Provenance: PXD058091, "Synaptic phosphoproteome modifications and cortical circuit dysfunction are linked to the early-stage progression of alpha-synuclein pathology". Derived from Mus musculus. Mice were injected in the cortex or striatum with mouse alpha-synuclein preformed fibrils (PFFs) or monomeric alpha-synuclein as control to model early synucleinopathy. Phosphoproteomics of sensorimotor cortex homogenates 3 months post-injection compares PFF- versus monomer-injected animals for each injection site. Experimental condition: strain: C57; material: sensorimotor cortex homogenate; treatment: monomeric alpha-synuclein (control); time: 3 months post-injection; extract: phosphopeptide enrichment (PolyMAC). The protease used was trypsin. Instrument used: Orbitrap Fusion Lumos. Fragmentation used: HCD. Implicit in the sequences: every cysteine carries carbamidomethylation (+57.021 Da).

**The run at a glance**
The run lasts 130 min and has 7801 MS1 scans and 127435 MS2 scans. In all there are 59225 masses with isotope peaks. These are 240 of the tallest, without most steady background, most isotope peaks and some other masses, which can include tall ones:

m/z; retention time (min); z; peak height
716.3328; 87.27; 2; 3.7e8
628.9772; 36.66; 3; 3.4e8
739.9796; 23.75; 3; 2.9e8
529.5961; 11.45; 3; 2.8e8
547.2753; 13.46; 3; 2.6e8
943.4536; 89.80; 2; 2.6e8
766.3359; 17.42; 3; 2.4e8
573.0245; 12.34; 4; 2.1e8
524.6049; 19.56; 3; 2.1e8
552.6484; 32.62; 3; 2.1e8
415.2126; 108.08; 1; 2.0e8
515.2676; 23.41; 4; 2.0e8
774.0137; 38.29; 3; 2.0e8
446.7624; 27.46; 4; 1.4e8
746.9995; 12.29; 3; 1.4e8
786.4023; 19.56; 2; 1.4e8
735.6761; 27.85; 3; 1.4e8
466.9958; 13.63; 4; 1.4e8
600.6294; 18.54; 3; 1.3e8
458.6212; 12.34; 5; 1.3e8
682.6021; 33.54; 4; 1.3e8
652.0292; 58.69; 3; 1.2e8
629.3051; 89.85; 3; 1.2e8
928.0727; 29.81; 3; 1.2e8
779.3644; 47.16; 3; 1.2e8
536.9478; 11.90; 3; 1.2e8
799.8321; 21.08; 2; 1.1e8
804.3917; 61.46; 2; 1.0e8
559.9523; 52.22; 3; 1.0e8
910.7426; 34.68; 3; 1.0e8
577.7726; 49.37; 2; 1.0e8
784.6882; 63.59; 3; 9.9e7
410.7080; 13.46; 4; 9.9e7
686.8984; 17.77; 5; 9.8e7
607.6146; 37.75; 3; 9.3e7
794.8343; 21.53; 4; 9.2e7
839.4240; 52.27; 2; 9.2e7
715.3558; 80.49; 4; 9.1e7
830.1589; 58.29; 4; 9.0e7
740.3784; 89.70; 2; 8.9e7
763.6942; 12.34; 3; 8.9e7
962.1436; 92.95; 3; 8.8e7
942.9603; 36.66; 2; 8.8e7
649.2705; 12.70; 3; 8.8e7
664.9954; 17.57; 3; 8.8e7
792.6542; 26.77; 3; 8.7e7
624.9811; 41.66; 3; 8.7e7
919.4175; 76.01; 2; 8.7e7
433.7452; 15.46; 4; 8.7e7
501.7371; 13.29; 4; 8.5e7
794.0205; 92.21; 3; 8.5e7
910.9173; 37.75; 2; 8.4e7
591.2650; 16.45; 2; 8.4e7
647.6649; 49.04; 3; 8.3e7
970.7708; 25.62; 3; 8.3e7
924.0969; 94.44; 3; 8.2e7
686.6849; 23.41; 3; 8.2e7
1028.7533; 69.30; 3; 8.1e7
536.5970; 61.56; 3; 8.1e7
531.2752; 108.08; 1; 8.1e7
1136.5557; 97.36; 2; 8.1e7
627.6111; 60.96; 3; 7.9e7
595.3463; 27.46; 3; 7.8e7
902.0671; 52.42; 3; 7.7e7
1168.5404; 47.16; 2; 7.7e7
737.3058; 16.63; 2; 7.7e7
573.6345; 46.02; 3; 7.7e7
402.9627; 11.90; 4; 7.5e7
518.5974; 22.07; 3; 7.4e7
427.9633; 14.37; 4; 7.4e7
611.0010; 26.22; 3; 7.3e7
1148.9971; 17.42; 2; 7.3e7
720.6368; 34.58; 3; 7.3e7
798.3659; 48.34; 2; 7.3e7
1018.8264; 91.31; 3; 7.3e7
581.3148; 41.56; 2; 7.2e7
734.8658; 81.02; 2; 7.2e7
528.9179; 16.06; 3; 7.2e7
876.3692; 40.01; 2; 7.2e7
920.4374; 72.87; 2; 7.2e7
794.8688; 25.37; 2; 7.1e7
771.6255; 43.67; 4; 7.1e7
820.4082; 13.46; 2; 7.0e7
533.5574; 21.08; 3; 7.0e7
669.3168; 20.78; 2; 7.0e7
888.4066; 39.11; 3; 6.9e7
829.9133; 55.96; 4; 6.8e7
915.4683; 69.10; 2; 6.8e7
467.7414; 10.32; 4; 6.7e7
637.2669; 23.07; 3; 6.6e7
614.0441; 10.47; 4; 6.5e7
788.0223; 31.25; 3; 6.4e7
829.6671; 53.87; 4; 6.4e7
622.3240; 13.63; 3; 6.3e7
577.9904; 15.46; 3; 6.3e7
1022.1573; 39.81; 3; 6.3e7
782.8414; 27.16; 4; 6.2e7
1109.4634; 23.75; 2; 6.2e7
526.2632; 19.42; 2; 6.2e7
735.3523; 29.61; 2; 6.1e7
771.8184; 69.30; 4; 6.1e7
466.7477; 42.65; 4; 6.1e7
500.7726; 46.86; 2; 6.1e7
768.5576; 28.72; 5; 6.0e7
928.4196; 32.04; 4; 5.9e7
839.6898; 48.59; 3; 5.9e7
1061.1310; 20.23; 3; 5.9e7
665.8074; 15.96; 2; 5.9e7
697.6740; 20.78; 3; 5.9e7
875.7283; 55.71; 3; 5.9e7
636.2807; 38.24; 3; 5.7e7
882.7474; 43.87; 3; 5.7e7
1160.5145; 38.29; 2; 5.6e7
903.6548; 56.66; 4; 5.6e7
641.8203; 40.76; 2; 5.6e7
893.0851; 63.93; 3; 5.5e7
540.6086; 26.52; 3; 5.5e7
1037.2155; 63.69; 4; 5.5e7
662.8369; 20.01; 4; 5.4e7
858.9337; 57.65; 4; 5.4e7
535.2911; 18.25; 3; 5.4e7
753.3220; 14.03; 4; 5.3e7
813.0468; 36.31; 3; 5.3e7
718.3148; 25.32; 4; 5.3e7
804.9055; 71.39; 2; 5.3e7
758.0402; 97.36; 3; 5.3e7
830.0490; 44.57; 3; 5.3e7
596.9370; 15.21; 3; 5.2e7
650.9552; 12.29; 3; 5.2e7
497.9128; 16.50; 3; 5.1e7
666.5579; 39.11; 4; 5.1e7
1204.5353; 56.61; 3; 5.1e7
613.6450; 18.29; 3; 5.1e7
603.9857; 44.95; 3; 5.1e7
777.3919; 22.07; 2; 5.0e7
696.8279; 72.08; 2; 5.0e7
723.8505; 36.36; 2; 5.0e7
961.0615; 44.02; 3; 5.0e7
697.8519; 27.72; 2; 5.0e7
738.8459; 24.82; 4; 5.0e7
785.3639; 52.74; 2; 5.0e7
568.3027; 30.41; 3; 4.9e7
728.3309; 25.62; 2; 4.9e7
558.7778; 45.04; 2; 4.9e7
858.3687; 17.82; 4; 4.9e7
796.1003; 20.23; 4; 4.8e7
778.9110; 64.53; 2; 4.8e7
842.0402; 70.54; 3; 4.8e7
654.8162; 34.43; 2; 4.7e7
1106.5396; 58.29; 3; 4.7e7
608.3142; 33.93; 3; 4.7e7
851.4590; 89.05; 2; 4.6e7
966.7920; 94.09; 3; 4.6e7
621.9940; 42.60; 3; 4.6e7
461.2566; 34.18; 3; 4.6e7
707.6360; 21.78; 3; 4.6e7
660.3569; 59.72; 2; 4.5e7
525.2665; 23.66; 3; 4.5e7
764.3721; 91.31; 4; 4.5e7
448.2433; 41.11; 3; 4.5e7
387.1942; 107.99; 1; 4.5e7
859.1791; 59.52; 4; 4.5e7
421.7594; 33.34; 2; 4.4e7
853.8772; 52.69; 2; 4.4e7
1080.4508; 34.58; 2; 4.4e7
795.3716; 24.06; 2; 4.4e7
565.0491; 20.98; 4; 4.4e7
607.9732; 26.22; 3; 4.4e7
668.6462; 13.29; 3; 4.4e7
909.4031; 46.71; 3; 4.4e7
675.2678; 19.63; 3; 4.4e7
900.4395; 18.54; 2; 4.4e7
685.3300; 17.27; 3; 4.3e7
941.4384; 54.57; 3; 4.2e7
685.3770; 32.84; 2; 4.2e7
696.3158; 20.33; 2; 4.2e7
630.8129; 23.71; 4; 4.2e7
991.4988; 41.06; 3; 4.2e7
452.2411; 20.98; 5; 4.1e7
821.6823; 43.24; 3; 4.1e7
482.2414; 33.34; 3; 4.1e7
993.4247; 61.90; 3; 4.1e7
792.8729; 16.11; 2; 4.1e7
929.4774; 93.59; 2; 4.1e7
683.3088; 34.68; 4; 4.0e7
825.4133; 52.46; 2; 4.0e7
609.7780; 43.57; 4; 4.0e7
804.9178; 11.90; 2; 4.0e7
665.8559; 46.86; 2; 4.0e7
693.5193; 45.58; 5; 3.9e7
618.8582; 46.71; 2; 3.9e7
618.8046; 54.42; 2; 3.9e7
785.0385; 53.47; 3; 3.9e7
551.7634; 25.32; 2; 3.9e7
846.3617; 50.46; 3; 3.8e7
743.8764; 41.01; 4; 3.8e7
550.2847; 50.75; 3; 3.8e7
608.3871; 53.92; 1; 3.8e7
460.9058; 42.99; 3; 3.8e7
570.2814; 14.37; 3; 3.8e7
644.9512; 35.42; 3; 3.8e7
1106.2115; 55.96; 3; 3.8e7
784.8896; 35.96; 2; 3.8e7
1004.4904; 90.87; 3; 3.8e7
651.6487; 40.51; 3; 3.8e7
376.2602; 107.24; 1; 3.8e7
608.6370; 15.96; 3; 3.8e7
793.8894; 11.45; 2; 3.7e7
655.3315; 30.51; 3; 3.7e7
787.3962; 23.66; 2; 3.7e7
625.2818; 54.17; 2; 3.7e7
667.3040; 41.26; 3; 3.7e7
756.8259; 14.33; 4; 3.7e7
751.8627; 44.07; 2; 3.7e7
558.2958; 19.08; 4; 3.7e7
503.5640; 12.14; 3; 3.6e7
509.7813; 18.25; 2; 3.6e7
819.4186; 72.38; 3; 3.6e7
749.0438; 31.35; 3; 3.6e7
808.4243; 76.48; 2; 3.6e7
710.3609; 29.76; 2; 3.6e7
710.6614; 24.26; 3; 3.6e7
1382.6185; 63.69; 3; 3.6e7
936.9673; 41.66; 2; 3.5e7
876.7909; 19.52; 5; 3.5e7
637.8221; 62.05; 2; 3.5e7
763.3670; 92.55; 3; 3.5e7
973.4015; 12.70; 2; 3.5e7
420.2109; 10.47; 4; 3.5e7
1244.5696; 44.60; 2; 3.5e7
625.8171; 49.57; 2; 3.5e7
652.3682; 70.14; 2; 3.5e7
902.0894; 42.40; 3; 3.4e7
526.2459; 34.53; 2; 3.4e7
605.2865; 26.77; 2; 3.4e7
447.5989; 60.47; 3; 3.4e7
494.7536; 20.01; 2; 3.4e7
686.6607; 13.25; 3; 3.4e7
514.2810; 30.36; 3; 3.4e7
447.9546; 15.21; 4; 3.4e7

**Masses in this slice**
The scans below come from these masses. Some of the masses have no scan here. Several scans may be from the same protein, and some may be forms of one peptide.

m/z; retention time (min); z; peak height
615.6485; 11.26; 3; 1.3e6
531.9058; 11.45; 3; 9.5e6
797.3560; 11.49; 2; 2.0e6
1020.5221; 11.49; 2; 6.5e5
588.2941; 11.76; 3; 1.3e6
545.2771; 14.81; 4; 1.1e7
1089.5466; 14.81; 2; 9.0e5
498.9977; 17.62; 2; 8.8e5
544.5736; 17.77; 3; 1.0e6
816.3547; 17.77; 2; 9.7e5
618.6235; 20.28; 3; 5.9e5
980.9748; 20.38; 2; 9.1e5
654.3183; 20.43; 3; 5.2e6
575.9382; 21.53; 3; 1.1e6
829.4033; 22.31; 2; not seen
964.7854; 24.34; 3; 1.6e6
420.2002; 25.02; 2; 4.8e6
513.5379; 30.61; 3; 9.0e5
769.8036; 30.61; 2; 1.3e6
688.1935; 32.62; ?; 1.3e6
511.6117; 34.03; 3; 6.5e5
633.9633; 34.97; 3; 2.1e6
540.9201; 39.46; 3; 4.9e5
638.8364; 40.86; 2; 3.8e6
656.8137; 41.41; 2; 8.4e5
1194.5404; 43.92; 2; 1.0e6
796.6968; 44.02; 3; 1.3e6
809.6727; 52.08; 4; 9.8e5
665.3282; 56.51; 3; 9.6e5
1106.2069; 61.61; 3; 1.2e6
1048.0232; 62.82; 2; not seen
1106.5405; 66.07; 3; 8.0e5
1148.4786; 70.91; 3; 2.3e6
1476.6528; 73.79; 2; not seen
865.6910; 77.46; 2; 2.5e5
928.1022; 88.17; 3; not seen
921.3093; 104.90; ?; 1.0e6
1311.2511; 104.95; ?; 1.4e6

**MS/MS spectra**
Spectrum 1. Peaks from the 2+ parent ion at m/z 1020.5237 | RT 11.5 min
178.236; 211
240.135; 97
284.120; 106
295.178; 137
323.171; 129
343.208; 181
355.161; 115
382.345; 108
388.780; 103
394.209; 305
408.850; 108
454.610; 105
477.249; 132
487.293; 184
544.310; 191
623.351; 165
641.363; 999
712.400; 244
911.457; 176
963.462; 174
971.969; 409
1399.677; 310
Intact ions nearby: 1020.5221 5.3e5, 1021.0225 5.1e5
Rank 1: KDTQAEKQEQAAAPGPAATK (possible)
Source protein: Cell cycle exit and neuronal differentiation protein 1 (Cend1, Q9JKC6), if the peptide is right
Interpreted peaks: 240.135 is AAP internal, 323.171 is APGP internal, 394.209 is PGPAA internal, 487.293 is y5, 544.310 is y6, 623.351 is y7-H2O, 641.363 is y7, 712.400 is y8, 911.457 is b8-H2O, 1399.677 is b13

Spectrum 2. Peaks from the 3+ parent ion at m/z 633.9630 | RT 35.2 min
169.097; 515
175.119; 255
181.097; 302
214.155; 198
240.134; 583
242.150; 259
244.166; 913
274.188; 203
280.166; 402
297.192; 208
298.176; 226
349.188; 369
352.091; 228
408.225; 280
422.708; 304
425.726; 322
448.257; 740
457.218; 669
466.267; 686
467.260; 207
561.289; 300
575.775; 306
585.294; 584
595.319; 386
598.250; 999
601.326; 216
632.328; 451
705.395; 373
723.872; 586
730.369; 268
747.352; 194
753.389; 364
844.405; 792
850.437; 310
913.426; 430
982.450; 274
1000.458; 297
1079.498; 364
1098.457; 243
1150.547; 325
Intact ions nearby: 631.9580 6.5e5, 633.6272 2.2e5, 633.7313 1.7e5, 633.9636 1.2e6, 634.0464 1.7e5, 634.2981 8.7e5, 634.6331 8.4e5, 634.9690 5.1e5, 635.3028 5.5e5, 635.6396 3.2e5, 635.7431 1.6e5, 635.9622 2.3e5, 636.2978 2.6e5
Rank 1: PAPTVPAAPSS(ph)PDATSEPK (probable)
Source protein: Cell cycle exit and neuronal differentiation protein 1 (Cend1, Q9JKC6)
Interpreted peaks: 169.097 is b2, 240.134 is PAA internal, 244.166 is y2, 280.166 is PTV-H2O internal, 298.176 is PTV internal, 349.188 is b4-H2O, 352.091 is PSS(ph) internal, 422.708 is y8^2+, 448.257 is b5-H2O, 457.218 is y9-H3PO4^2+, 466.267 is b5, 561.289 is y5, 598.250 is y11^2+, 632.328 is y6, 705.395 is b8, 747.352 is y7, 844.405 is y8, 913.426 is y9-H3PO4, 1000.458 is y10-H3PO4

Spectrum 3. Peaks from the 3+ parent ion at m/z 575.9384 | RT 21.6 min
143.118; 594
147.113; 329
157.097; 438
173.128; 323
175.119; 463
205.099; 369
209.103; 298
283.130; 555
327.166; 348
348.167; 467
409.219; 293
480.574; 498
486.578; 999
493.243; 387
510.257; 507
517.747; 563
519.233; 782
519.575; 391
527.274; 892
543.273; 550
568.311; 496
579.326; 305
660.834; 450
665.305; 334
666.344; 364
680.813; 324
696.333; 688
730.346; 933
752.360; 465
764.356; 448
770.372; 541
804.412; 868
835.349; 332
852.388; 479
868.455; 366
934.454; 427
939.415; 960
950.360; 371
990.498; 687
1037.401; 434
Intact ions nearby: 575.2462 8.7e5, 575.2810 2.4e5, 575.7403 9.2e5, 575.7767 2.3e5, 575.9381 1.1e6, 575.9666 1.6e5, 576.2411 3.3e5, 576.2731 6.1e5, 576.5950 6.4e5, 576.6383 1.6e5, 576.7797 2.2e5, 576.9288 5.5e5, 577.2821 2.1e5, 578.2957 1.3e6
Rank 1: VAHSDKPGSTS(ph)AVSFR (possible) / VAHSDKPGS(ph)TSAVSFR (unlikely) / VAHSDKPGST(ph)SAVSFR (unlikely)
The doubt is over which residue is modified.
Source protein: Vesicle-associated membrane protein-associated protein A (Vapa, Q9WV55)
Interpreted peaks for the first candidate: 143.118 is a2, 175.119 is y1, 409.219 is y3, 519.233 is y14^3+, 543.273 is precursor-H3PO4^3+, 579.326 is y5, 660.834 is y13-H3PO4^2+, 990.498 is y10-H3PO4

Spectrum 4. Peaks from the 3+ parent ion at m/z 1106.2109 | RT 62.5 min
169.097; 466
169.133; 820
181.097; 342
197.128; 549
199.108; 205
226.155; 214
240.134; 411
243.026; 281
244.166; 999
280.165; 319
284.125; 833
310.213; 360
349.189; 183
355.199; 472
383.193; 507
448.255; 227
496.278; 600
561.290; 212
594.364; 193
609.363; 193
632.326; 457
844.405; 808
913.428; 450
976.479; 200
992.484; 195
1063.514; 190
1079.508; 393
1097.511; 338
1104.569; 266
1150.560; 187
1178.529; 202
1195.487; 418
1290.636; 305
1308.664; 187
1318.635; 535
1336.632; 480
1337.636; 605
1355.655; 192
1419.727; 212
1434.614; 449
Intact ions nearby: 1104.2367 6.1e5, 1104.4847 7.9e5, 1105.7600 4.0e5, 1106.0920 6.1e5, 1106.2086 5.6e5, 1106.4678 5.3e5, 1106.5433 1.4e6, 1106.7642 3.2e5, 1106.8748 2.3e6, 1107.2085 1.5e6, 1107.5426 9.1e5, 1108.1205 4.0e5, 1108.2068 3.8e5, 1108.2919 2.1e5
Rank 1: ADPVLLNNHSNLKPAPTVPAAPSS(ph)PDATSEPK as its M+1 isotope (probable) / ADPVLLNNHSNLKPAPTVPAAPS(ph)SPDATSEPK as its M+1 isotope (unlikely)
The doubt is over which residue is modified.
Source protein: Cell cycle exit and neuronal differentiation protein 1 (Cend1, Q9JKC6)
Interpreted peaks for the first candidate: 169.097 is PA internal, 169.133 is PV-CO internal, 181.097 is PT-H2O internal, 197.128 is PV internal, 199.108 is PT internal, 226.155 is y2-H2O, 240.134 is PAA internal, 244.166 is y2, 284.125 is b3, 310.213 is PVL internal, 355.199 is y3-H2O, 383.193 is b4, 496.278 is b5, 561.290 is y5, 609.363 is b6, 632.326 is y6, 844.405 is y8, 913.428 is y9-H3PO4, 1097.511 is y11-H3PO4, 1195.487 is y11, 1336.632 is y14-H3PO4, 1337.636 is y14-H3PO4 iso1, 1434.614 is y14

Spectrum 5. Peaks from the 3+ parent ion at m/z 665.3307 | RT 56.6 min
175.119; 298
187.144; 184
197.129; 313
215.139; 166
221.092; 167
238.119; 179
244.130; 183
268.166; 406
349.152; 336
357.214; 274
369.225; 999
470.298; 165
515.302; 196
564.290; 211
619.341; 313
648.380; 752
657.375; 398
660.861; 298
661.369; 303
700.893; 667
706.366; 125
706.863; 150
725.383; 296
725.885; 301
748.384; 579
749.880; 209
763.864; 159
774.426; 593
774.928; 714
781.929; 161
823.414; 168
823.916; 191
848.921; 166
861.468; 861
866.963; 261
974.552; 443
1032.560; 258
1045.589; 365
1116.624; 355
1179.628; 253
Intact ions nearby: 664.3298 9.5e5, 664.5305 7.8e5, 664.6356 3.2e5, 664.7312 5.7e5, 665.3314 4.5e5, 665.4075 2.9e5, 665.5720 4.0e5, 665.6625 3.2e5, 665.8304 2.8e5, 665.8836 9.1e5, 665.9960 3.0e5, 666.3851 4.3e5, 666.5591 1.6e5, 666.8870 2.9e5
Rank 1: YGQFSGLNPGGRPIT(ph)PPR (probable)
Source protein: Serine/threonine-protein phosphatase PP1-alpha catalytic subunit (Ppp1ca, P62137)
Interpreted peaks: 175.119 is y1, 221.092 is b2, 349.152 is b3, 369.225 is y3, 515.302 is y10-H3PO4^2+, 564.290 is y10^2+, 657.375 is y13-H3PO4^2+, 700.893 is y14-H3PO4^2+, 706.366 is y13^2+, 706.863 is y13^2+ iso1, 749.880 is y14^2+, 774.426 is y15-H3PO4^2+, 774.928 is y15-H3PO4^2+ iso1, 823.414 is y15^2+, 823.916 is y15^2+ iso1, 866.963 is y17-H3PO4^2+
Further peaks fit a co-eluting peptide: LTAALLESTANVK (2+), giving 215.139 is b2, 357.214 is b4, 470.298 is b5, 619.341 is y6, 748.384 is y7, 861.468 is y8, 974.552 is y9, 1045.589 is y10, 1116.624 is y11

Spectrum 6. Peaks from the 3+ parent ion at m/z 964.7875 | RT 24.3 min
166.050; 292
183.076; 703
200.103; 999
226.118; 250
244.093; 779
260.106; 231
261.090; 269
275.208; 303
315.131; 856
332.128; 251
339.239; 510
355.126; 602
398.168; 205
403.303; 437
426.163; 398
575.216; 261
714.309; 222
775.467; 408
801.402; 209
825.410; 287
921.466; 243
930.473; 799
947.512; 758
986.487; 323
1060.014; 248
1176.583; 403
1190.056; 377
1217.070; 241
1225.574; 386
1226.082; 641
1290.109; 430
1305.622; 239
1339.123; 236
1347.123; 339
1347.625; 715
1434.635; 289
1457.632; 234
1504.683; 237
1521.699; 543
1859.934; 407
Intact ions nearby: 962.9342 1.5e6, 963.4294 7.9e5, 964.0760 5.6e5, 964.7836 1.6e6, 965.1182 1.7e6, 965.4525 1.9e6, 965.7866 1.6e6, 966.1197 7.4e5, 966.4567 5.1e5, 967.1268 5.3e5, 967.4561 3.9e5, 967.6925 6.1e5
Rank 1: AQDAGVYQCLASNPVGT(ph)VVS(ph)KEAVLR (unlikely) / AQDAGVY(ph)QCLASNPVGTVVS(ph)KEAVLR (unlikely) / AQDAGVYQCLAS(ph)NPVGTVVS(ph)KEAVLR (unlikely) / AQDAGVYQCLAS(ph)NPVGT(ph)VVSKEAVLR (unlikely)
The doubt is over which residue is modified.
Source protein: Contactin-2 (Cntn2, Q61330), if the peptide is right
Interpreted peaks for the first candidate: 183.076 is b2-NH3, 200.103 is b2, 244.093 is DAG internal, 315.131 is b3, 426.163 is b5-NH3, 1176.583 is y21-H3PO4^2+, 1217.070 is y21-NH3^2+, 1225.574 is y21^2+, 1226.082 is y21^2+ iso1, 1347.123 is y24^2+, 1347.625 is y24^2+ iso1, 1457.632 is b14-H2O

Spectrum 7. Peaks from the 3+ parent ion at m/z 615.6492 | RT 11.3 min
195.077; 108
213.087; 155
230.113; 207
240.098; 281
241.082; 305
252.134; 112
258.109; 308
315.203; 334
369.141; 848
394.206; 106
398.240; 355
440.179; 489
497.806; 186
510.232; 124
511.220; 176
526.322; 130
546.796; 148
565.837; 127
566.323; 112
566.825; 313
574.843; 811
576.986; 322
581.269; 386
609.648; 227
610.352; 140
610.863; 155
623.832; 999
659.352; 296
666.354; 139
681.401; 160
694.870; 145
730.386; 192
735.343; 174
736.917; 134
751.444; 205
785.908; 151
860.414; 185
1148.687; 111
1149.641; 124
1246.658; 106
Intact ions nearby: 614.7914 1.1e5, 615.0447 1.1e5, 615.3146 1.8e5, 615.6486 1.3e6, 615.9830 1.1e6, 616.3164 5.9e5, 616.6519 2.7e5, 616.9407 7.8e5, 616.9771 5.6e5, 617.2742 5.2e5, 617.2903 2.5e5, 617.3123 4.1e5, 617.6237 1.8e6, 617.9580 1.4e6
Rank 1: QEQAAAPGPAATKKT(ph)PAK (probable) / QEQAAAPGPAAT(ph)KKTPAK (unlikely)
The doubt is over which residue is modified.
Source protein: Cell cycle exit and neuronal differentiation protein 1 (Cend1, Q9JKC6)
Interpreted peaks for the first candidate: 230.113 is a2, 240.098 is b2-H2O, 241.082 is b2-NH3, 252.134 is PGP internal, 258.109 is b2, 315.203 is y3, 369.141 is b3-NH3, 398.240 is y4-H3PO4, 440.179 is b4-NH3, 497.806 is y10-H3PO4^2+, 510.232 is b5-H2O, 511.220 is b5-NH3, 526.322 is y11-H3PO4^2+, 546.796 is y10^2+, 574.843 is y12-H3PO4^2+, 581.269 is b6-H2O, 609.648 is precursor-H2O^3+, 623.832 is y12^2+, 659.352 is y13^2+, 666.354 is b14-H2O^2+, 681.401 is y15-H3PO4^2+, 694.870 is y14^2+, 730.386 is y15^2+, 735.343 is b8-H2O, 785.908 is y16-NH3^2+, 1148.687 is y12-H3PO4, 1246.658 is y12

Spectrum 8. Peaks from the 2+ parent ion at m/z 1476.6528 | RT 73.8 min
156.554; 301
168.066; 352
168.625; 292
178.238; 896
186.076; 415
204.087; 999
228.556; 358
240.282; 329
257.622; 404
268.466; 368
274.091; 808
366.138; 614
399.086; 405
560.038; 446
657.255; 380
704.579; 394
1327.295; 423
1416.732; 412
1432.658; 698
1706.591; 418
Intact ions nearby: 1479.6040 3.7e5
Rank 1: unassigned

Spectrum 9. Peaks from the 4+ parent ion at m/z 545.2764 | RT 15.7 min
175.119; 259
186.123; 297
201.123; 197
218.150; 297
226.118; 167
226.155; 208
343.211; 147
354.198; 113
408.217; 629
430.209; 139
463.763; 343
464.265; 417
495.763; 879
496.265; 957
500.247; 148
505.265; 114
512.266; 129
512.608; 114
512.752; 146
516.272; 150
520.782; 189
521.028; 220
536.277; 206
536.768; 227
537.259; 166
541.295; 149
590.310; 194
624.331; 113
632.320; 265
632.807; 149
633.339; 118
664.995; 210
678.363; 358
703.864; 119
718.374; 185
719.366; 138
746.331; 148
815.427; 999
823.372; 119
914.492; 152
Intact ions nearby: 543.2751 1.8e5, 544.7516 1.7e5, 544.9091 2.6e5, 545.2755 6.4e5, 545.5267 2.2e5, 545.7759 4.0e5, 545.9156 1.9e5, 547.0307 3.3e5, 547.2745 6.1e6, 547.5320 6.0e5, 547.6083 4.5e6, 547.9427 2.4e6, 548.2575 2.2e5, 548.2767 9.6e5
Rank 1: GKSASS(ph)PKPDTKVPQATAEAK (possible) / GKS(ph)ASSPKPDTKVPQATAEAK (unlikely) / GKSAS(ph)SPKPDTKVPQATAEAK (unlikely)
The doubt is over which residue is modified.
Source protein: Cell cycle exit and neuronal differentiation protein 1 (Cend1, Q9JKC6)
Interpreted peaks for the first candidate: 186.123 is b2, 201.123 is y2-NH3, 218.150 is y2, 226.118 is PQ internal, 226.155 is PK internal, 408.217 is y8^2+, 500.247 is b6-H3PO4, 520.782 is precursor-H3PO4^4+, 521.028 is precursor-H3PO4^4+ iso1, 541.295 is PDTKV internal, 590.310 is y6, 632.807 is b12^2+, 664.995 is y19^3+, 678.363 is y13^2+, 718.374 is y7, 815.427 is y8, 823.372 is b8, 914.492 is y9

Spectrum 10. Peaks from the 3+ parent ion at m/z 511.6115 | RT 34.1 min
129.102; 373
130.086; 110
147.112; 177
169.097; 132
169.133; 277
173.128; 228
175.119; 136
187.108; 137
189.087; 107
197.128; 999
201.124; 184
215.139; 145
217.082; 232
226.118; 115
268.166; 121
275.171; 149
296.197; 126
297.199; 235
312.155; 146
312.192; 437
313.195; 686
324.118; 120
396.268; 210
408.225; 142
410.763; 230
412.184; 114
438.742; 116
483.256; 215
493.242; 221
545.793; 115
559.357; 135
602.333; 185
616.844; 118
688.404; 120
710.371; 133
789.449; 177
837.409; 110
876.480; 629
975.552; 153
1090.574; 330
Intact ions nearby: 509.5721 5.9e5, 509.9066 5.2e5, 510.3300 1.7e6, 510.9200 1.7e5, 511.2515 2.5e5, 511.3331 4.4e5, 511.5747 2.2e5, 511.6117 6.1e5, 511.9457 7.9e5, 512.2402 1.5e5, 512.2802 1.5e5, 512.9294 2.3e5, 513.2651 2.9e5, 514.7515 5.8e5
Rank 1: LSEIDVSTEGVKGAK (confident)
Source protein: EF-hand domain-containing protein D2 (Efhd2, Q9D8Y0)
Interpreted peaks: 129.102 is y1-H2O, 130.086 is y1-NH3, 147.112 is y1, 173.128 is a2, 201.124 is b2, 275.171 is y3, 312.155 is b3-H2O, 438.742 is y9^2+, 545.793 is y11^2+, 559.357 is y6, 602.333 is y12^2+, 688.404 is y7, 710.371 is y14^2+, 789.449 is y8, 876.480 is y9, 975.552 is y10, 1090.574 is y11

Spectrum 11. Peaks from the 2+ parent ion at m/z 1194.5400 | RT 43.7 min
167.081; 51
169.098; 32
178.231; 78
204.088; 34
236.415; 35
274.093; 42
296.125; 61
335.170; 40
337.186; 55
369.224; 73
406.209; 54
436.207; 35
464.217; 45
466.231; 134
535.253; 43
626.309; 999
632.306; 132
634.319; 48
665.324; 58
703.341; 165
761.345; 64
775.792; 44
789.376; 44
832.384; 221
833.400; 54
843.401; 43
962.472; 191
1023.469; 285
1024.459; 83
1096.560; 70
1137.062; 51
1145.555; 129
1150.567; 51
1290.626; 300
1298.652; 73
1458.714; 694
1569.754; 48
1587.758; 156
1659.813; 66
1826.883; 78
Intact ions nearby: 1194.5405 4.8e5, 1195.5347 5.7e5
Rank 1: APES(ph)PPAAEPAPAVGPAGDPCPPR (probable)
Source protein: Polymerase (RNA) II (DNA directed) polypeptide M (Polr2m, A0A3B2WBC6)
Interpreted peaks: 169.098 is b2, 337.186 is PPAA internal, 369.224 is y3, 464.217 is b5-H3PO4, 466.231 is PPAAE internal, 626.309 is y5, 632.306 is b7-H3PO4, 703.341 is b8-H3PO4, 832.384 is b9-H3PO4, 962.472 is y20^2+, 1023.469 is y10, 1145.555 is precursor-H3PO4^2+, 1290.626 is y13, 1458.714 is y15, 1569.754 is y16-H2O, 1587.758 is y16, 1826.883 is y19

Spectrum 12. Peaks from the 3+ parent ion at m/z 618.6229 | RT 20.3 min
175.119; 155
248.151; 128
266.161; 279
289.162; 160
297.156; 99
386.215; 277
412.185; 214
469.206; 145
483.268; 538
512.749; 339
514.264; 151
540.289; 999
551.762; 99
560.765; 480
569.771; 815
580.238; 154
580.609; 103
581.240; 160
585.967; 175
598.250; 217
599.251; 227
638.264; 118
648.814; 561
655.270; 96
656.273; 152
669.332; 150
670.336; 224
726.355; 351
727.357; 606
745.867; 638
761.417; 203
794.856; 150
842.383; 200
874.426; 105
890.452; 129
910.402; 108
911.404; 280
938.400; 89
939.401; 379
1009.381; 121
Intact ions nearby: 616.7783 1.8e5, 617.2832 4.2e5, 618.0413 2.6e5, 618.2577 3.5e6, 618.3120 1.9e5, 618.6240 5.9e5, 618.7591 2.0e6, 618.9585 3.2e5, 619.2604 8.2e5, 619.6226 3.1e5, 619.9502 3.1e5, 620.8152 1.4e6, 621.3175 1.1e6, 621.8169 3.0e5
Rank 1: HKPPS(ph)AEHESLLSGER (probable)
Source protein: Voltage-dependent T-type calcium channel subunit alpha (Cacna1i, E9Q7P2)
Interpreted peaks: 175.119 is y1, 248.151 is b2-H2O, 266.161 is b2, 514.264 is y9^2+, 569.771 is y10-H2O^2+, 585.967 is precursor-H3PO4^3+, 648.814 is y12-H3PO4^2+, 745.867 is y14-H3PO4^2+, 761.417 is y7, 794.856 is y14^2+, 890.452 is y8

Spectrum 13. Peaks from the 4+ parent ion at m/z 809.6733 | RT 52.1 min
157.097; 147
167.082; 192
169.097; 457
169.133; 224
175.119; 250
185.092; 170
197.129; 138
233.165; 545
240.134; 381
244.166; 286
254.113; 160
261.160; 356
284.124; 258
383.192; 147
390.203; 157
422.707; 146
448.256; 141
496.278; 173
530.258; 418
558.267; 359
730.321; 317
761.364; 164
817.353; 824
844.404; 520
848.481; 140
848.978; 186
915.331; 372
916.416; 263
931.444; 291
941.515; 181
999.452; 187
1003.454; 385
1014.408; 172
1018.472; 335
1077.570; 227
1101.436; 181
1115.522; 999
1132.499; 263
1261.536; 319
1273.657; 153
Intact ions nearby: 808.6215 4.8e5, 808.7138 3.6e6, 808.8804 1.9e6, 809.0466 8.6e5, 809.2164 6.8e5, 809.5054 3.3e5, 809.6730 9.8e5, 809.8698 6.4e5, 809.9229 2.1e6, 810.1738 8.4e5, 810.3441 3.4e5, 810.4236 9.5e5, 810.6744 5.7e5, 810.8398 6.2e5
Compared with scan 2, this peptide measures about 1335.80 Da heavier. Shared peaks include scan 2's y2, y8 and y8^2+.
Rank 1: ADPVLLNNHSNLKPAPTVPAAPSSPDATSEPK (probable)
Source protein: Cell cycle exit and neuronal differentiation protein 1 (Cend1, Q9JKC6)
Interpreted peaks: 240.134 is PAA internal, 244.166 is y2, 284.124 is b3, 383.192 is b4, 422.707 is y8^2+, 496.278 is b5, 558.267 is y11^2+, 730.321 is y7-NH3, 844.404 is y8, 931.444 is y9, 941.515 is b18^2+, 1018.472 is y10, 1115.522 is y11

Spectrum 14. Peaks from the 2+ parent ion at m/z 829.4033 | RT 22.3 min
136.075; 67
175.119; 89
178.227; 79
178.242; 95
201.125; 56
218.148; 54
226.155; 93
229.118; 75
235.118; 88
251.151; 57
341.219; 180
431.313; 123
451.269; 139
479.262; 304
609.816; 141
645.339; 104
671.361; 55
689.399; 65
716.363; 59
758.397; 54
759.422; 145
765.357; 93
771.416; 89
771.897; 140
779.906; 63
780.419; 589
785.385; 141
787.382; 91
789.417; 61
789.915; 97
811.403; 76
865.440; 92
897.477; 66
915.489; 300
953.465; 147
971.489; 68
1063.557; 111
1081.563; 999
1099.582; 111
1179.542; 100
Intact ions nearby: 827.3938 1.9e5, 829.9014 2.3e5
Rank 1: DLLHPS(ph)PEEEKRK (confident)
Source protein: Small ribosomal subunit protein eS27 (Rps27, Q6ZWU9)
Interpreted peaks: 201.125 is a2, 229.118 is b2, 235.118 is HP internal, 251.151 is LH internal, 431.313 is y3, 451.269 is a4, 479.262 is b4, 609.816 is y10-H3PO4^2+, 645.339 is b6-H3PO4, 689.399 is y5, 771.897 is y12^2+, 780.419 is precursor-H3PO4^2+, 897.477 is y7-H2O, 915.489 is y7, 1081.563 is y9-H3PO4, 1179.542 is y9

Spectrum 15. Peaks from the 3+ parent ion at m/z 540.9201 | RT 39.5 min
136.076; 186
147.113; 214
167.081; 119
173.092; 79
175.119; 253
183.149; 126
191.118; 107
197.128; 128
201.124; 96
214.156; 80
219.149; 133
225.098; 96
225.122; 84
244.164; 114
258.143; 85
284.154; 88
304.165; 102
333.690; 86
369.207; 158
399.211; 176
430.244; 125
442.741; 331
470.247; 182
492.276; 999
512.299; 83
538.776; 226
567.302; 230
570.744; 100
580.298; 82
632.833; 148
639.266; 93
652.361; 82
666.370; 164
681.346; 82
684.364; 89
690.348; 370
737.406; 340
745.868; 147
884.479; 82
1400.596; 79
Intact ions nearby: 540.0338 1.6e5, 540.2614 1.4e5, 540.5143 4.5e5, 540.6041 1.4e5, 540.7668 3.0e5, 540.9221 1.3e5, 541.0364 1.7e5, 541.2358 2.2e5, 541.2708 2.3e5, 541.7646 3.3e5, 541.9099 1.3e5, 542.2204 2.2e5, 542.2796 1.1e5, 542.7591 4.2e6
Rank 1: ISYT(ph)PPESPVASHR (probable)
Source protein: Transcription factor ETV6 (Etv6, P97360)
Interpreted peaks: 136.076 is imm. Y, 175.119 is y1, 201.124 is b2, 333.690 is y6^2+, 399.211 is y3, 470.247 is y4, 538.776 is y10^2+, 580.298 is y11-H3PO4^2+, 666.370 is y6

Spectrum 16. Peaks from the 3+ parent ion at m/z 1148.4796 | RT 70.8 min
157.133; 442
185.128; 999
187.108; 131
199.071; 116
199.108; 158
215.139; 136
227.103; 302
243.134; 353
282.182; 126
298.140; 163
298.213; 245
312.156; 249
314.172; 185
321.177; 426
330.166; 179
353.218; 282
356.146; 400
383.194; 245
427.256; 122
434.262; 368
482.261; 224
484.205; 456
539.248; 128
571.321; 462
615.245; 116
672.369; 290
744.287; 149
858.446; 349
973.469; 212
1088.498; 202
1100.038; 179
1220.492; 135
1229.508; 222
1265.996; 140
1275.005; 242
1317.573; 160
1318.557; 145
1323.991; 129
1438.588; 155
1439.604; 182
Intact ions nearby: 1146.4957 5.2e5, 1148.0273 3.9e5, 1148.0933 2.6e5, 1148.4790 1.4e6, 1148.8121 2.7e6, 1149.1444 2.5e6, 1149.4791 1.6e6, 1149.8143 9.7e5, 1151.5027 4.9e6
Rank 1: IALESVGQPEEQMESGNCS(ph)GGDDDWTHLSSK (possible) / IALESVGQPEEQMES(ph)GNCSGGDDDWTHLSSK (unlikely) / IALES(ph)VGQPEEQMESGNCSGGDDDWTHLSSK (unlikely)
The doubt is over which residue is modified.
Source protein: Sequestosome-1 (Sqstm1, Q64337)
Interpreted peaks for the first candidate: 157.133 is a2, 185.128 is b2, 187.108 is SV internal, 199.108 is PE-CO internal, 215.139 is LE-CO internal, 227.103 is PE internal, 243.134 is LE internal, 298.213 is b3, 312.156 is LES-H2O internal, 314.172 is ALE internal, 321.177 is y3, 330.166 is LES internal, 356.146 is PEE internal, 427.256 is b4, 434.262 is y4, 484.205 is QPEE internal, 571.321 is y5, 615.245 is PEEQM internal, 672.369 is y6, 744.287 is PEEQME internal, 858.446 is y7, 973.469 is y8, 1088.498 is y9, 1317.573 is y12

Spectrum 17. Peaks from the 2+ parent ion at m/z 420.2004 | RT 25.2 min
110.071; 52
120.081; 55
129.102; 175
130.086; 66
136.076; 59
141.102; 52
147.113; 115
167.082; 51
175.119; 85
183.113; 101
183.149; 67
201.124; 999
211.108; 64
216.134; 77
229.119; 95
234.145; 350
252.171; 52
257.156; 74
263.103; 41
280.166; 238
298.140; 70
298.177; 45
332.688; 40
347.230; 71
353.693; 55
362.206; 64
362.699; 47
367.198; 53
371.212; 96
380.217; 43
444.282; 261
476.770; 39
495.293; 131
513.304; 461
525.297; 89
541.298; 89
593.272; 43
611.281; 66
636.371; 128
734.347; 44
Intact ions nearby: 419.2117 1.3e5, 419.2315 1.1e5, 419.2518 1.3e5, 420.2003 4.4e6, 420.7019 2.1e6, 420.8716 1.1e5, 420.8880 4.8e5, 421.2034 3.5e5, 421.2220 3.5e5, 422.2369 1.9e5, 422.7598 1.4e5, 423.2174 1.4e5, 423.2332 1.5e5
Rank 1: DLS(ph)PISK (confident)
Source protein: Voltage-dependent calcium channel gamma-3 subunit (Cacng3, Q9JJV5)
Interpreted peaks: 129.102 is y1-H2O, 130.086 is y1-NH3, 147.113 is y1, 201.124 is a2, 211.108 is b2-H2O, 216.134 is y2-H2O, 229.119 is b2, 234.145 is y2, 257.156 is y5-H3PO4^2+, 280.166 is PIS-H2O internal, 298.140 is b3-H3PO4, 298.177 is PIS internal, 347.230 is y3, 371.212 is precursor-H3PO4^2+, 444.282 is y4, 513.304 is y5-H3PO4, 593.272 is y5-H2O, 611.281 is y5

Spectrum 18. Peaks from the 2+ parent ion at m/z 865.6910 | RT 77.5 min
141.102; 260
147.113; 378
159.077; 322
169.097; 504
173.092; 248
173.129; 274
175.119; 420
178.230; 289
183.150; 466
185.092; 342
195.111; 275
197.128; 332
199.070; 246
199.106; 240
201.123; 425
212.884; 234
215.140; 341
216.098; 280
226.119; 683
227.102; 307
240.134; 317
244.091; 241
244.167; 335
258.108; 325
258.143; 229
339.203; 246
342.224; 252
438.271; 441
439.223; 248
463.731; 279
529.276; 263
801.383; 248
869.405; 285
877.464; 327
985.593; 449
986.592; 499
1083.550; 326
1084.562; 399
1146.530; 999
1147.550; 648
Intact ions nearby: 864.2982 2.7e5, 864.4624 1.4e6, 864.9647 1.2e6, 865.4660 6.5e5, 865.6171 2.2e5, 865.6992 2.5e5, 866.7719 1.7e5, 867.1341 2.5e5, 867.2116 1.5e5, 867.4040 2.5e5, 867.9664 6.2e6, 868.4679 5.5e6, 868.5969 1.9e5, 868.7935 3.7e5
Rank 1: not identified

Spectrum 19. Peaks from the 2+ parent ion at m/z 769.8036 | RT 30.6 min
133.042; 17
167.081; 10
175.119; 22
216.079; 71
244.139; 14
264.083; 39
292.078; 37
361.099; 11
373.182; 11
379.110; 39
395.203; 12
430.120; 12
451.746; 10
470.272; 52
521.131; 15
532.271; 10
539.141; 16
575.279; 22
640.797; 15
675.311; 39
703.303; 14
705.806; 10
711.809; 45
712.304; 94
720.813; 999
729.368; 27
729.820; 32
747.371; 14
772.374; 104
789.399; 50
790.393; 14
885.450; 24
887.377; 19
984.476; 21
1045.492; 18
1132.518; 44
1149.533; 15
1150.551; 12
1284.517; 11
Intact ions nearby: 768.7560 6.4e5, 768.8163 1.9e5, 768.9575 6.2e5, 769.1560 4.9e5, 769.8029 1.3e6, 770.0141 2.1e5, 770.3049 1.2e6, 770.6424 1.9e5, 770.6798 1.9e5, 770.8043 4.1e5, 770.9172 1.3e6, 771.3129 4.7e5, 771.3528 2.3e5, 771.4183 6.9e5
Rank 1: CMSCLPYRES(ph)R (confident)
Source protein: Receptor-type tyrosine-protein phosphatase zeta (Ptprz1, B9EKR1)
Interpreted peaks: 133.042 is a1, 175.119 is y1, 244.139 is y2-H3PO4, 264.083 is a2, 292.078 is b2, 361.099 is b3-H2O, 373.182 is y3-H3PO4, 379.110 is b3, 395.203 is y6-H3PO4^2+, 451.746 is y7-H3PO4^2+, 521.131 is b4-H2O, 539.141 is b4, 575.279 is y9-H3PO4^2+, 640.797 is y10-H3PO4^2+, 720.813 is precursor-H3PO4^2+, 789.399 is y6-H3PO4, 887.377 is y6

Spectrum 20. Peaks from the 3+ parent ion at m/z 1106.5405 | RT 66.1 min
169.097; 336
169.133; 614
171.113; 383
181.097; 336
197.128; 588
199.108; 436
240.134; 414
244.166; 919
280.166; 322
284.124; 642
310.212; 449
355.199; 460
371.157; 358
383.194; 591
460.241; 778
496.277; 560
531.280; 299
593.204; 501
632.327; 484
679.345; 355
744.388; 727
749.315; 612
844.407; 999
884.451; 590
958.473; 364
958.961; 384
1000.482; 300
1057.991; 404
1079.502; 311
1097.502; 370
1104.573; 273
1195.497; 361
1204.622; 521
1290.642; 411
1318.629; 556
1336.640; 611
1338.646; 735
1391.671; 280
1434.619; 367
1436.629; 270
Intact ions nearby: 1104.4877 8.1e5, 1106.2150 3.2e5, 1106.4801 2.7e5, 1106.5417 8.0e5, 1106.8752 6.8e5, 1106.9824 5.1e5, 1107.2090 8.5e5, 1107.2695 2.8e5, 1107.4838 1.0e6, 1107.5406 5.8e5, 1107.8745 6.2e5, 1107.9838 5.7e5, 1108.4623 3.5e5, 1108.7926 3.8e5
Rank 1: ADPVLLNNHSNLKPAPTVPAAPSS(ph)PDATSEPK as its M+2 isotope (likely) / ADPVLLNNHSNLKPAPTVPAAPS(ph)SPDATSEPK as its M+2 isotope (unlikely)
The doubt is over which residue is modified.
Source protein: Cell cycle exit and neuronal differentiation protein 1 (Cend1, Q9JKC6)
Interpreted peaks for the first candidate: 240.134 is PAA internal, 244.166 is y2, 284.124 is b3, 310.212 is PVL internal, 355.199 is y3-H2O, 383.194 is b4, 460.241 is y4, 496.277 is b5, 632.327 is y6, 844.407 is y8, 1195.497 is y11, 1336.640 is y14-H3PO4, 1434.619 is y14

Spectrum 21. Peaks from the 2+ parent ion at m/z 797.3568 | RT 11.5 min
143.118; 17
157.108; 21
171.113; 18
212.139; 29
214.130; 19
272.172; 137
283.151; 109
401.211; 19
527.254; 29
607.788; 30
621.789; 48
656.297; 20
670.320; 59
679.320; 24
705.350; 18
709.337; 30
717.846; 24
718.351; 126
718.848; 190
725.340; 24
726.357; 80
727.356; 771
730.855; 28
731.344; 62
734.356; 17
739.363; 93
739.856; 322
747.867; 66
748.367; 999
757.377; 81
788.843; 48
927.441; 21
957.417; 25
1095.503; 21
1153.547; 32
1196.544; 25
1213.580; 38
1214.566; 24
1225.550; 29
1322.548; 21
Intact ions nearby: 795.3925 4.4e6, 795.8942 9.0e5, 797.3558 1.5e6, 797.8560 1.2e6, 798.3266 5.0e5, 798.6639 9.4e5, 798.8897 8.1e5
Rank 1: RGS(ph)PEEATEREPR (probable) / RGSPEEAT(ph)EREPR (unlikely)
The doubt is over which residue is modified.
Source protein: Voltage-dependent N-type calcium channel subunit alpha-1B (Cacna1b, O55017)
Interpreted peaks for the first candidate: 157.108 is y1-H2O, 214.130 is b2, 272.172 is y2, 283.151 is b3-H3PO4, 401.211 is y3, 670.320 is y12-H3PO4^2+, 709.337 is b7-H3PO4, 748.367 is precursor-H3PO4^2+, 788.843 is precursor-NH3^2+, 1095.503 is b10-H3PO4, 1196.544 is y10-NH3, 1213.580 is y10, 1322.548 is b11

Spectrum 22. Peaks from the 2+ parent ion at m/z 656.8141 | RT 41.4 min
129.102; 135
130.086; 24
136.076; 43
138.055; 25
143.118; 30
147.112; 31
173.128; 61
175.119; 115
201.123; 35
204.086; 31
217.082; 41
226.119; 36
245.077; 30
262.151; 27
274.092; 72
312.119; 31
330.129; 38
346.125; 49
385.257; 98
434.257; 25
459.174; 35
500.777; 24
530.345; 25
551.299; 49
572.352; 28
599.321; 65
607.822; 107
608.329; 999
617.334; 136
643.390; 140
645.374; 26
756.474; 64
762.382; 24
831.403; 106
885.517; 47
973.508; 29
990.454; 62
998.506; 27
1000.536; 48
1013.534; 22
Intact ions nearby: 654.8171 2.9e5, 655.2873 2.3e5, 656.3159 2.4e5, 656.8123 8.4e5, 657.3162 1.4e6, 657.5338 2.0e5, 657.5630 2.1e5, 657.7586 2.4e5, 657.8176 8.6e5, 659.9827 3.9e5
Rank 1: (ac)-ATDELAS(ph)KLSR (probable) / (ac)-ATDELASKLS(ph)R (unlikely)
The doubt is over which residue is modified.
Source protein: EF-hand domain-containing protein D2 (Efhd2, Q9D8Y0)
Interpreted peaks for the first candidate: 175.119 is y1, 262.151 is y2, 312.119 is b3-H2O, 330.129 is b3, 346.125 is TDE internal, 459.174 is b4, 500.777 is y9-H3PO4^2+, 551.299 is y10-H3PO4^2+, 572.352 is y5-H3PO4, 607.822 is precursor-H3PO4^2+, 643.390 is y6-H3PO4, 756.474 is y7-H3PO4, 885.517 is y8-H3PO4, 1000.536 is y9-H3PO4

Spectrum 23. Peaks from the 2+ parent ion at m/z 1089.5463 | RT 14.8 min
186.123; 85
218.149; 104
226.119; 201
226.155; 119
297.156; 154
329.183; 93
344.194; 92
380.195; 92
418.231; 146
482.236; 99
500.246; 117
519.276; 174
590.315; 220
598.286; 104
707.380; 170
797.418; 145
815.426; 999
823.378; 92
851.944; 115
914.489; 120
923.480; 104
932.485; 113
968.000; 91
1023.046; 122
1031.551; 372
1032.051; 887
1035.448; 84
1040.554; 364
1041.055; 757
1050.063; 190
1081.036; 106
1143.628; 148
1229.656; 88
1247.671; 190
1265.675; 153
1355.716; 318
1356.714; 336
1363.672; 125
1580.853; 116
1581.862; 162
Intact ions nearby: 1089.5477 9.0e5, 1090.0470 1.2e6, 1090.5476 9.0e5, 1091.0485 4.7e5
Rank 1: GKSASS(ph)PKPDTKVPQATAEAK (possible) / GKSAS(ph)SPKPDTKVPQATAEAK (unlikely) / GKS(ph)ASSPKPDTKVPQATAEAK (unlikely)
The doubt is over which residue is modified.
Source protein: Cell cycle exit and neuronal differentiation protein 1 (Cend1, Q9JKC6)
Interpreted peaks for the first candidate: 186.123 is b2, 218.149 is y2, 226.119 is PQ internal, 226.155 is PK internal, 297.156 is PQA internal, 329.183 is y3-H2O, 344.194 is b4, 418.231 is y4, 500.246 is b6-H3PO4, 519.276 is y5, 590.315 is y6, 598.286 is PQATAE internal, 797.418 is y8-H2O, 815.426 is y8, 823.378 is b8, 914.489 is y9, 1035.448 is b10, 1040.554 is precursor-H3PO4^2+, 1041.055 is precursor-H3PO4^2+ iso1, 1081.036 is precursor-NH3^2+, 1143.628 is y11, 1265.675 is b13-H3PO4, 1355.716 is y13, 1356.714 is y13 iso1, 1363.672 is b13, 1580.853 is y15, 1581.862 is y15 iso1

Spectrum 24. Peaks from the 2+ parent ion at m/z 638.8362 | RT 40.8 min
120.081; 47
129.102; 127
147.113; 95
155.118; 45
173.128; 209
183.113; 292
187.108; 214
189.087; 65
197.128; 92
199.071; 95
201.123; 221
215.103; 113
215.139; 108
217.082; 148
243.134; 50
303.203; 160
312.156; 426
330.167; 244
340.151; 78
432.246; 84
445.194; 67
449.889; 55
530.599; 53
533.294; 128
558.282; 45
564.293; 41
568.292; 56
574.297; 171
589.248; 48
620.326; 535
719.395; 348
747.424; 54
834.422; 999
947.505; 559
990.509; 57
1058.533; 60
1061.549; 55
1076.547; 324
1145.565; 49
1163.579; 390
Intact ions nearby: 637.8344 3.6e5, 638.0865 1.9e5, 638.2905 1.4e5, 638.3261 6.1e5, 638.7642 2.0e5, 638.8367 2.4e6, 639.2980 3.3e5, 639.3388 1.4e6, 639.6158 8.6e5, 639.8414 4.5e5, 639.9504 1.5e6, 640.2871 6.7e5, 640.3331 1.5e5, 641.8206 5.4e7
Compared with scan 10, the neutral mass is about 256.15 Da lighter. Shared peaks include scan 10's b2 and y1. Moved by the same mass: that scan's y6 to 303.203 (y3 here), y7 to 432.246 (y4 here), y8 to 533.294 (y5 here), y9 to 620.326 (y6 here), y10 to 719.395 (y7 here).
Rank 1: LSEIDVSTEGVK (confident)
Source protein: EF-hand domain-containing protein D2 (Efhd2, Q9D8Y0)
Interpreted peaks: 129.102 is y1-H2O, 147.113 is y1, 173.128 is a2, 183.113 is b2-H2O, 187.108 is VS internal, 189.087 is ST internal, 199.071 is SE-H2O internal, 201.123 is b2, 215.103 is DV internal, 215.139 is EI-CO internal, 217.082 is SE internal, 243.134 is EI internal, 303.203 is y3, 312.156 is b3-H2O, 330.167 is b3, 432.246 is y4, 445.194 is SEID internal, 533.294 is y5, 558.282 is b5, 620.326 is y6, 719.395 is y7, 834.422 is y8, 947.505 is y9, 1058.533 is y10-H2O, 1076.547 is y10, 1145.565 is y11-H2O, 1163.579 is y11

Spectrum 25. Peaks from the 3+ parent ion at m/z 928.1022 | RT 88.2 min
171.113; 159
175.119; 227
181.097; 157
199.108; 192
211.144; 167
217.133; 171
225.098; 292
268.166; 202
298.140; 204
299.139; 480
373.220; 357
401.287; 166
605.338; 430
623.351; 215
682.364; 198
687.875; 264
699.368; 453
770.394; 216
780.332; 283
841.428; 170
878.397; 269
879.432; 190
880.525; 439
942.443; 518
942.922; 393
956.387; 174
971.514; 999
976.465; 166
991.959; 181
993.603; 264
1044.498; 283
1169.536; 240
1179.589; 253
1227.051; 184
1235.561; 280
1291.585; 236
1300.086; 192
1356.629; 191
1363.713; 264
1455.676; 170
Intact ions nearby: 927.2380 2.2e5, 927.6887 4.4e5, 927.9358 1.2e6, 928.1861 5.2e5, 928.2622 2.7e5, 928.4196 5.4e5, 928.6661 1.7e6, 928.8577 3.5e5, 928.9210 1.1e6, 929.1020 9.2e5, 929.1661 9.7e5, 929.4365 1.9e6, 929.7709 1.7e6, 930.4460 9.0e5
Rank 1: YYLDS(ph)LDRIGAGDYQPTEQDILR as its M+1 isotope (unlikely) / YY(ph)LDSLDRIGAGDYQPTEQDILR as its M+1 isotope (unlikely) / YYLDSLDRIGAGDY(ph)QPTEQDILR as its M+1 isotope (unlikely)
The doubt is over which residue is modified.
Source protein: Guanine nucleotide-binding protein G(o) subunit alpha (Gnao1, P18872), if the peptide is right
Interpreted peaks for the first candidate: 175.119 is y1, 299.139 is a2, 401.287 is y3, 971.514 is y8

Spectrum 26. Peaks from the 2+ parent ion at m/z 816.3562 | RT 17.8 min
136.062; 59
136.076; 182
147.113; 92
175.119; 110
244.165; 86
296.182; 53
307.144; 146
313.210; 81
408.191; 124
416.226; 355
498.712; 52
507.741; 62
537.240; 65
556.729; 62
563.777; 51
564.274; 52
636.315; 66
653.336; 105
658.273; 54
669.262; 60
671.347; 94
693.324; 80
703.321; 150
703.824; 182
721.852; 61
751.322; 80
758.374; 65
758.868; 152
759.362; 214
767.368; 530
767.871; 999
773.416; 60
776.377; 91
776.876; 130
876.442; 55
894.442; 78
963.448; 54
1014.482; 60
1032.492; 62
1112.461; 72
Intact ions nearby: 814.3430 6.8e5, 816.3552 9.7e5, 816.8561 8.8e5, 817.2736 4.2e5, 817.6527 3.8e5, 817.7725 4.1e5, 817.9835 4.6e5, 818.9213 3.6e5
Rank 1: RRS(ph)CDLAGVETCK (confident)
Source protein: Leucine carboxyl methyltransferase 1 (Lcmt1, A2RTH5)
Interpreted peaks: 147.113 is y1, 296.182 is b2-NH3, 307.144 is y2, 313.210 is b2, 408.191 is y3, 498.712 is b8^2+, 537.240 is y4, 563.777 is b10-H3PO4^2+, 564.274 is b10-H3PO4^2+ iso1, 693.324 is y6, 767.368 is precursor-H3PO4^2+

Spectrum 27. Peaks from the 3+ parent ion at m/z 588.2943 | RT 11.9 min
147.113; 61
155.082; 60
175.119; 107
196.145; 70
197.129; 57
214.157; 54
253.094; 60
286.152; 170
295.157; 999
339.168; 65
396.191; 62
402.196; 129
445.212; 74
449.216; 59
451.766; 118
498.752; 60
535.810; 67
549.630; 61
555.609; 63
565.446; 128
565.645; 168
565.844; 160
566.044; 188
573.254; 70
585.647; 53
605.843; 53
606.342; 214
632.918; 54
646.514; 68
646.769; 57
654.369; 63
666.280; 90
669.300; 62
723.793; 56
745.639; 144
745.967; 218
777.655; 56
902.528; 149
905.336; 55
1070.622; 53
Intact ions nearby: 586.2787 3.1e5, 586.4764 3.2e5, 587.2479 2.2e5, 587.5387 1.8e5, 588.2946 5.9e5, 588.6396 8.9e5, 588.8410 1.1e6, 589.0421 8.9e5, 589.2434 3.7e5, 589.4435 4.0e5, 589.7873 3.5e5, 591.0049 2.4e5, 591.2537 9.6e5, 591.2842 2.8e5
Rank 1: QATGPGT(ph)PAPAKPGPHAK (probable)
Source protein: Voltage-dependent T-type calcium channel subunit alpha (Cacna1i, E9Q7P2)
Interpreted peaks: 147.113 is y1, 295.157 is y6-NH3^2+, 451.766 is y9^2+, 535.810 is y11^2+, 605.843 is y13-H3PO4^2+, 606.342 is y6, 654.369 is y14-H3PO4^2+, 902.528 is y9, 1070.622 is y11

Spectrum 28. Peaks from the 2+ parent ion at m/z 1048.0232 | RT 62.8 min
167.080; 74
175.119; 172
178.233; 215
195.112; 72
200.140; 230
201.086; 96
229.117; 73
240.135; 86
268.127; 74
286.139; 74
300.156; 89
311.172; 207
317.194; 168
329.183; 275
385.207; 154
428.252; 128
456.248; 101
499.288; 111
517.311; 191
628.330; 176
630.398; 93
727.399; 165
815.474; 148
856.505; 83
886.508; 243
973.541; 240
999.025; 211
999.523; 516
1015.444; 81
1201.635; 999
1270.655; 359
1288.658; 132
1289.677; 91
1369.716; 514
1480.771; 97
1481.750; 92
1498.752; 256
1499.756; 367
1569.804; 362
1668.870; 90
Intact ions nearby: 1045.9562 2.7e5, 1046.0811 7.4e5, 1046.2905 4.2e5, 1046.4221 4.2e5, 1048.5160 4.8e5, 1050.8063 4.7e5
Rank 1: AKEVAEVS(ph)PMSAANISIAAR (confident)
Source protein: Voltage-dependent N-type calcium channel subunit alpha-1B (Cacna1b, O55017)
Interpreted peaks: 175.119 is y1, 200.140 is b2, 201.086 is AE internal, 229.117 is EV internal, 300.156 is EVA internal, 311.172 is b3-H2O, 317.194 is y3, 329.183 is b3, 428.252 is b4, 499.288 is b5, 517.311 is y5, 628.330 is b6, 630.398 is y6, 727.399 is b7, 815.474 is y8, 886.508 is y9, 973.541 is y10, 999.025 is precursor-H3PO4^2+, 1201.635 is y12, 1270.655 is y13-H3PO4, 1369.716 is y14-H3PO4, 1569.804 is y16-H3PO4, 1668.870 is y17-H3PO4

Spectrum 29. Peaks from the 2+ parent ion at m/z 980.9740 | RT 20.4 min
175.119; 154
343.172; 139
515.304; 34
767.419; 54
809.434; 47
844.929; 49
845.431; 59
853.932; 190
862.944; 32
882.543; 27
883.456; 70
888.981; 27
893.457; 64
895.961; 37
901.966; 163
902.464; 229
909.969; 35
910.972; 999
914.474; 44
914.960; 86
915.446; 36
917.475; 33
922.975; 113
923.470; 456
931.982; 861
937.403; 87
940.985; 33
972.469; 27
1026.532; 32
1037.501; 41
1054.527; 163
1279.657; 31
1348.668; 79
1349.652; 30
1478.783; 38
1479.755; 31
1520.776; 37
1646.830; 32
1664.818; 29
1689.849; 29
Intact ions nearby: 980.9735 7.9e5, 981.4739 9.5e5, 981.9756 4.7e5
Rank 1: RADLNQGIGEPQS(ph)PSRR (probable)
Source protein: EF-hand domain-containing protein D2 (Efhd2, Q9D8Y0)
Interpreted peaks: 175.119 is y1, 343.172 is b3, 515.304 is y4, 809.434 is y7-H3PO4, 844.929 is b16-H3PO4^2+, 845.431 is b16-H3PO4^2+ iso1, 853.932 is y16-H3PO4^2+, 931.982 is precursor-H3PO4^2+, 1026.532 is a10, 1037.501 is b10-NH3, 1054.527 is b10, 1348.668 is b13-H3PO4

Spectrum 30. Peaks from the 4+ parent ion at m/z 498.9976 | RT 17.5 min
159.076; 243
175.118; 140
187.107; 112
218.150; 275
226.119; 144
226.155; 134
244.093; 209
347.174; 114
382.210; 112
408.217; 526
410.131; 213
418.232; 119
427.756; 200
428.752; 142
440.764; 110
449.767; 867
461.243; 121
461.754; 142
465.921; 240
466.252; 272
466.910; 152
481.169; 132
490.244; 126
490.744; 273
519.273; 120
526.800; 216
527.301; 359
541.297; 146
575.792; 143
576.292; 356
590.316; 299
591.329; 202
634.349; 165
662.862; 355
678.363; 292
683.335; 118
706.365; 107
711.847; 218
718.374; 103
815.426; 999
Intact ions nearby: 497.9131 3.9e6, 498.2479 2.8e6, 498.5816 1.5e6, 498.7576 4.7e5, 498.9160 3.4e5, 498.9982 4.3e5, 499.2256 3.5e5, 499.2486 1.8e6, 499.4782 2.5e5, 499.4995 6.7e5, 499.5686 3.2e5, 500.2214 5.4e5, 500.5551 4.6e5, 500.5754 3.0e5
Rank 1: SASS(ph)PKPDTKVPQATAEAK (likely) / SAS(ph)SPKPDTKVPQATAEAK (unlikely)
The doubt is over which residue is modified.
Source protein: Cell cycle exit and neuronal differentiation protein 1 (Cend1, Q9JKC6)
Interpreted peaks for the first candidate: 159.076 is b2, 218.150 is y2, 408.217 is y8^2+, 418.232 is y4, 519.273 is y5, 541.297 is PDTKV internal, 590.316 is y6, 678.363 is y13^2+, 718.374 is y7, 815.426 is y8

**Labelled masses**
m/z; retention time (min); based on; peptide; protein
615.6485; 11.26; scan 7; QEQAAAPGPAATKKT(ph)PAK (site uncertain); Cend1
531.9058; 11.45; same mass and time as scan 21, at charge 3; RGS(ph)PEEATEREPR (site uncertain); Cacna1b
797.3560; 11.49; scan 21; RGS(ph)PEEATEREPR (site uncertain); Cacna1b
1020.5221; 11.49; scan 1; KDTQAEKQEQAAAPGPAATK (uncertain); Cend1, if the peptide is right
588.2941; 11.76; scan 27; QATGPGT(ph)PAPAKPGPHAK; Cacna1i
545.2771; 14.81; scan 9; GKSASS(ph)PKPDTKVPQATAEAK (site uncertain); Cend1
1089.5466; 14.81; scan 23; GKSASS(ph)PKPDTKVPQATAEAK (site uncertain); Cend1
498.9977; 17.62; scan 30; SASS(ph)PKPDTKVPQATAEAK (site uncertain); Cend1
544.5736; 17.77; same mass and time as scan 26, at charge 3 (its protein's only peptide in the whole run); RRS(ph)CDLAGVETCK; Lcmt1 (rests on one peptide)
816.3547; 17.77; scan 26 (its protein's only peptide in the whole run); RRS(ph)CDLAGVETCK; Lcmt1 (rests on one peptide)
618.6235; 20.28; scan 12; HKPPS(ph)AEHESLLSGER; Cacna1i
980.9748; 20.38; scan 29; RADLNQGIGEPQS(ph)PSRR; Efhd2
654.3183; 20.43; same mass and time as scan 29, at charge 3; RADLNQGIGEPQS(ph)PSRR; Efhd2
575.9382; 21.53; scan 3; VAHSDKPGSTS(ph)AVSFR (site uncertain); Vapa
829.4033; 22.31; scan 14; DLLHPS(ph)PEEEKRK; Rps27
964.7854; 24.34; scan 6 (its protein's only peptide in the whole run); AQDAGVYQCLASNPVGT(ph)VVS(ph)KEAVLR (only a guess); Cntn2, if the peptide is right (rests on one peptide)
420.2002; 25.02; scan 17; DLS(ph)PISK; Cacng3
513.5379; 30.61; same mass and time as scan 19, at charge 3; CMSCLPYRES(ph)R; Ptprz1
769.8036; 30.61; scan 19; CMSCLPYRES(ph)R; Ptprz1
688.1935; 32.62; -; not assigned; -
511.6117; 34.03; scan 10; LSEIDVSTEGVKGAK; Efhd2
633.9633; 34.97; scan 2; PAPTVPAAPSS(ph)PDATSEPK; Cend1
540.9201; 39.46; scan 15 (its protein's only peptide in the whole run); ISYT(ph)PPESPVASHR; Etv6 (rests on one peptide)
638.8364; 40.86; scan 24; LSEIDVSTEGVK; Efhd2
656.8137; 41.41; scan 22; (ac)-ATDELAS(ph)KLSR (site uncertain); Efhd2
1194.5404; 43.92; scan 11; APES(ph)PPAAEPAPAVGPAGDPCPPR; Polr2m
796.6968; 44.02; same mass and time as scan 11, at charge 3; APES(ph)PPAAEPAPAVGPAGDPCPPR; Polr2m
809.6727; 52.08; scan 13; ADPVLLNNHSNLKPAPTVPAAPSSPDATSEPK; Cend1
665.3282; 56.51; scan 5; YGQFSGLNPGGRPIT(ph)PPR; Ppp1ca
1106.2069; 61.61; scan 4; ADPVLLNNHSNLKPAPTVPAAPSS(ph)PDATSEPK as its M+1 isotope (site uncertain); Cend1
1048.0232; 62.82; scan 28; AKEVAEVS(ph)PMSAANISIAAR; Cacna1b
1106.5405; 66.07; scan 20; ADPVLLNNHSNLKPAPTVPAAPSS(ph)PDATSEPK as its M+2 isotope (site uncertain); Cend1
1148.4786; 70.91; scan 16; IALESVGQPEEQMESGNCS(ph)GGDDDWTHLSSK (site uncertain); Sqstm1
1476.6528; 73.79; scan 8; not assigned; -
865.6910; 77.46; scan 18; not assigned; -
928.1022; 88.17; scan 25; YYLDS(ph)LDRIGAGDYQPTEQDILR as its M+1 isotope (only a guess); Gnao1, if the peptide is right
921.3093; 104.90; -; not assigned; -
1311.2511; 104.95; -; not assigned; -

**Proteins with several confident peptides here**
- Scans 2, 4, 7, 9, 13, 20, 23 and 30: 5 peptides of Cell cycle exit and neuronal differentiation protein 1 (Cend1, Q9JKC6). These scans cover residues 5-25 and 49-98 of its 149 residues. Scan 1 may belong here too.
- Scans 10, 22, 24 and 29: 4 peptides of EF-hand domain-containing protein D2 (Efhd2, Q9D8Y0). These scans cover residues 2-12, 62-78 and 177-191 of its 240 residues.
- Scans 12 and 27: 2 peptides of Voltage-dependent T-type calcium channel subunit alpha (Cacna1i, E9Q7P2). These scans cover residues 463-480 and 954-969 of its 2199 residues.
- Scans 21 and 28: 2 peptides of Voltage-dependent N-type calcium channel subunit alpha-1B (Cacna1b, O55017). These scans cover residues 738-757 and 913-925 of its 2327 residues.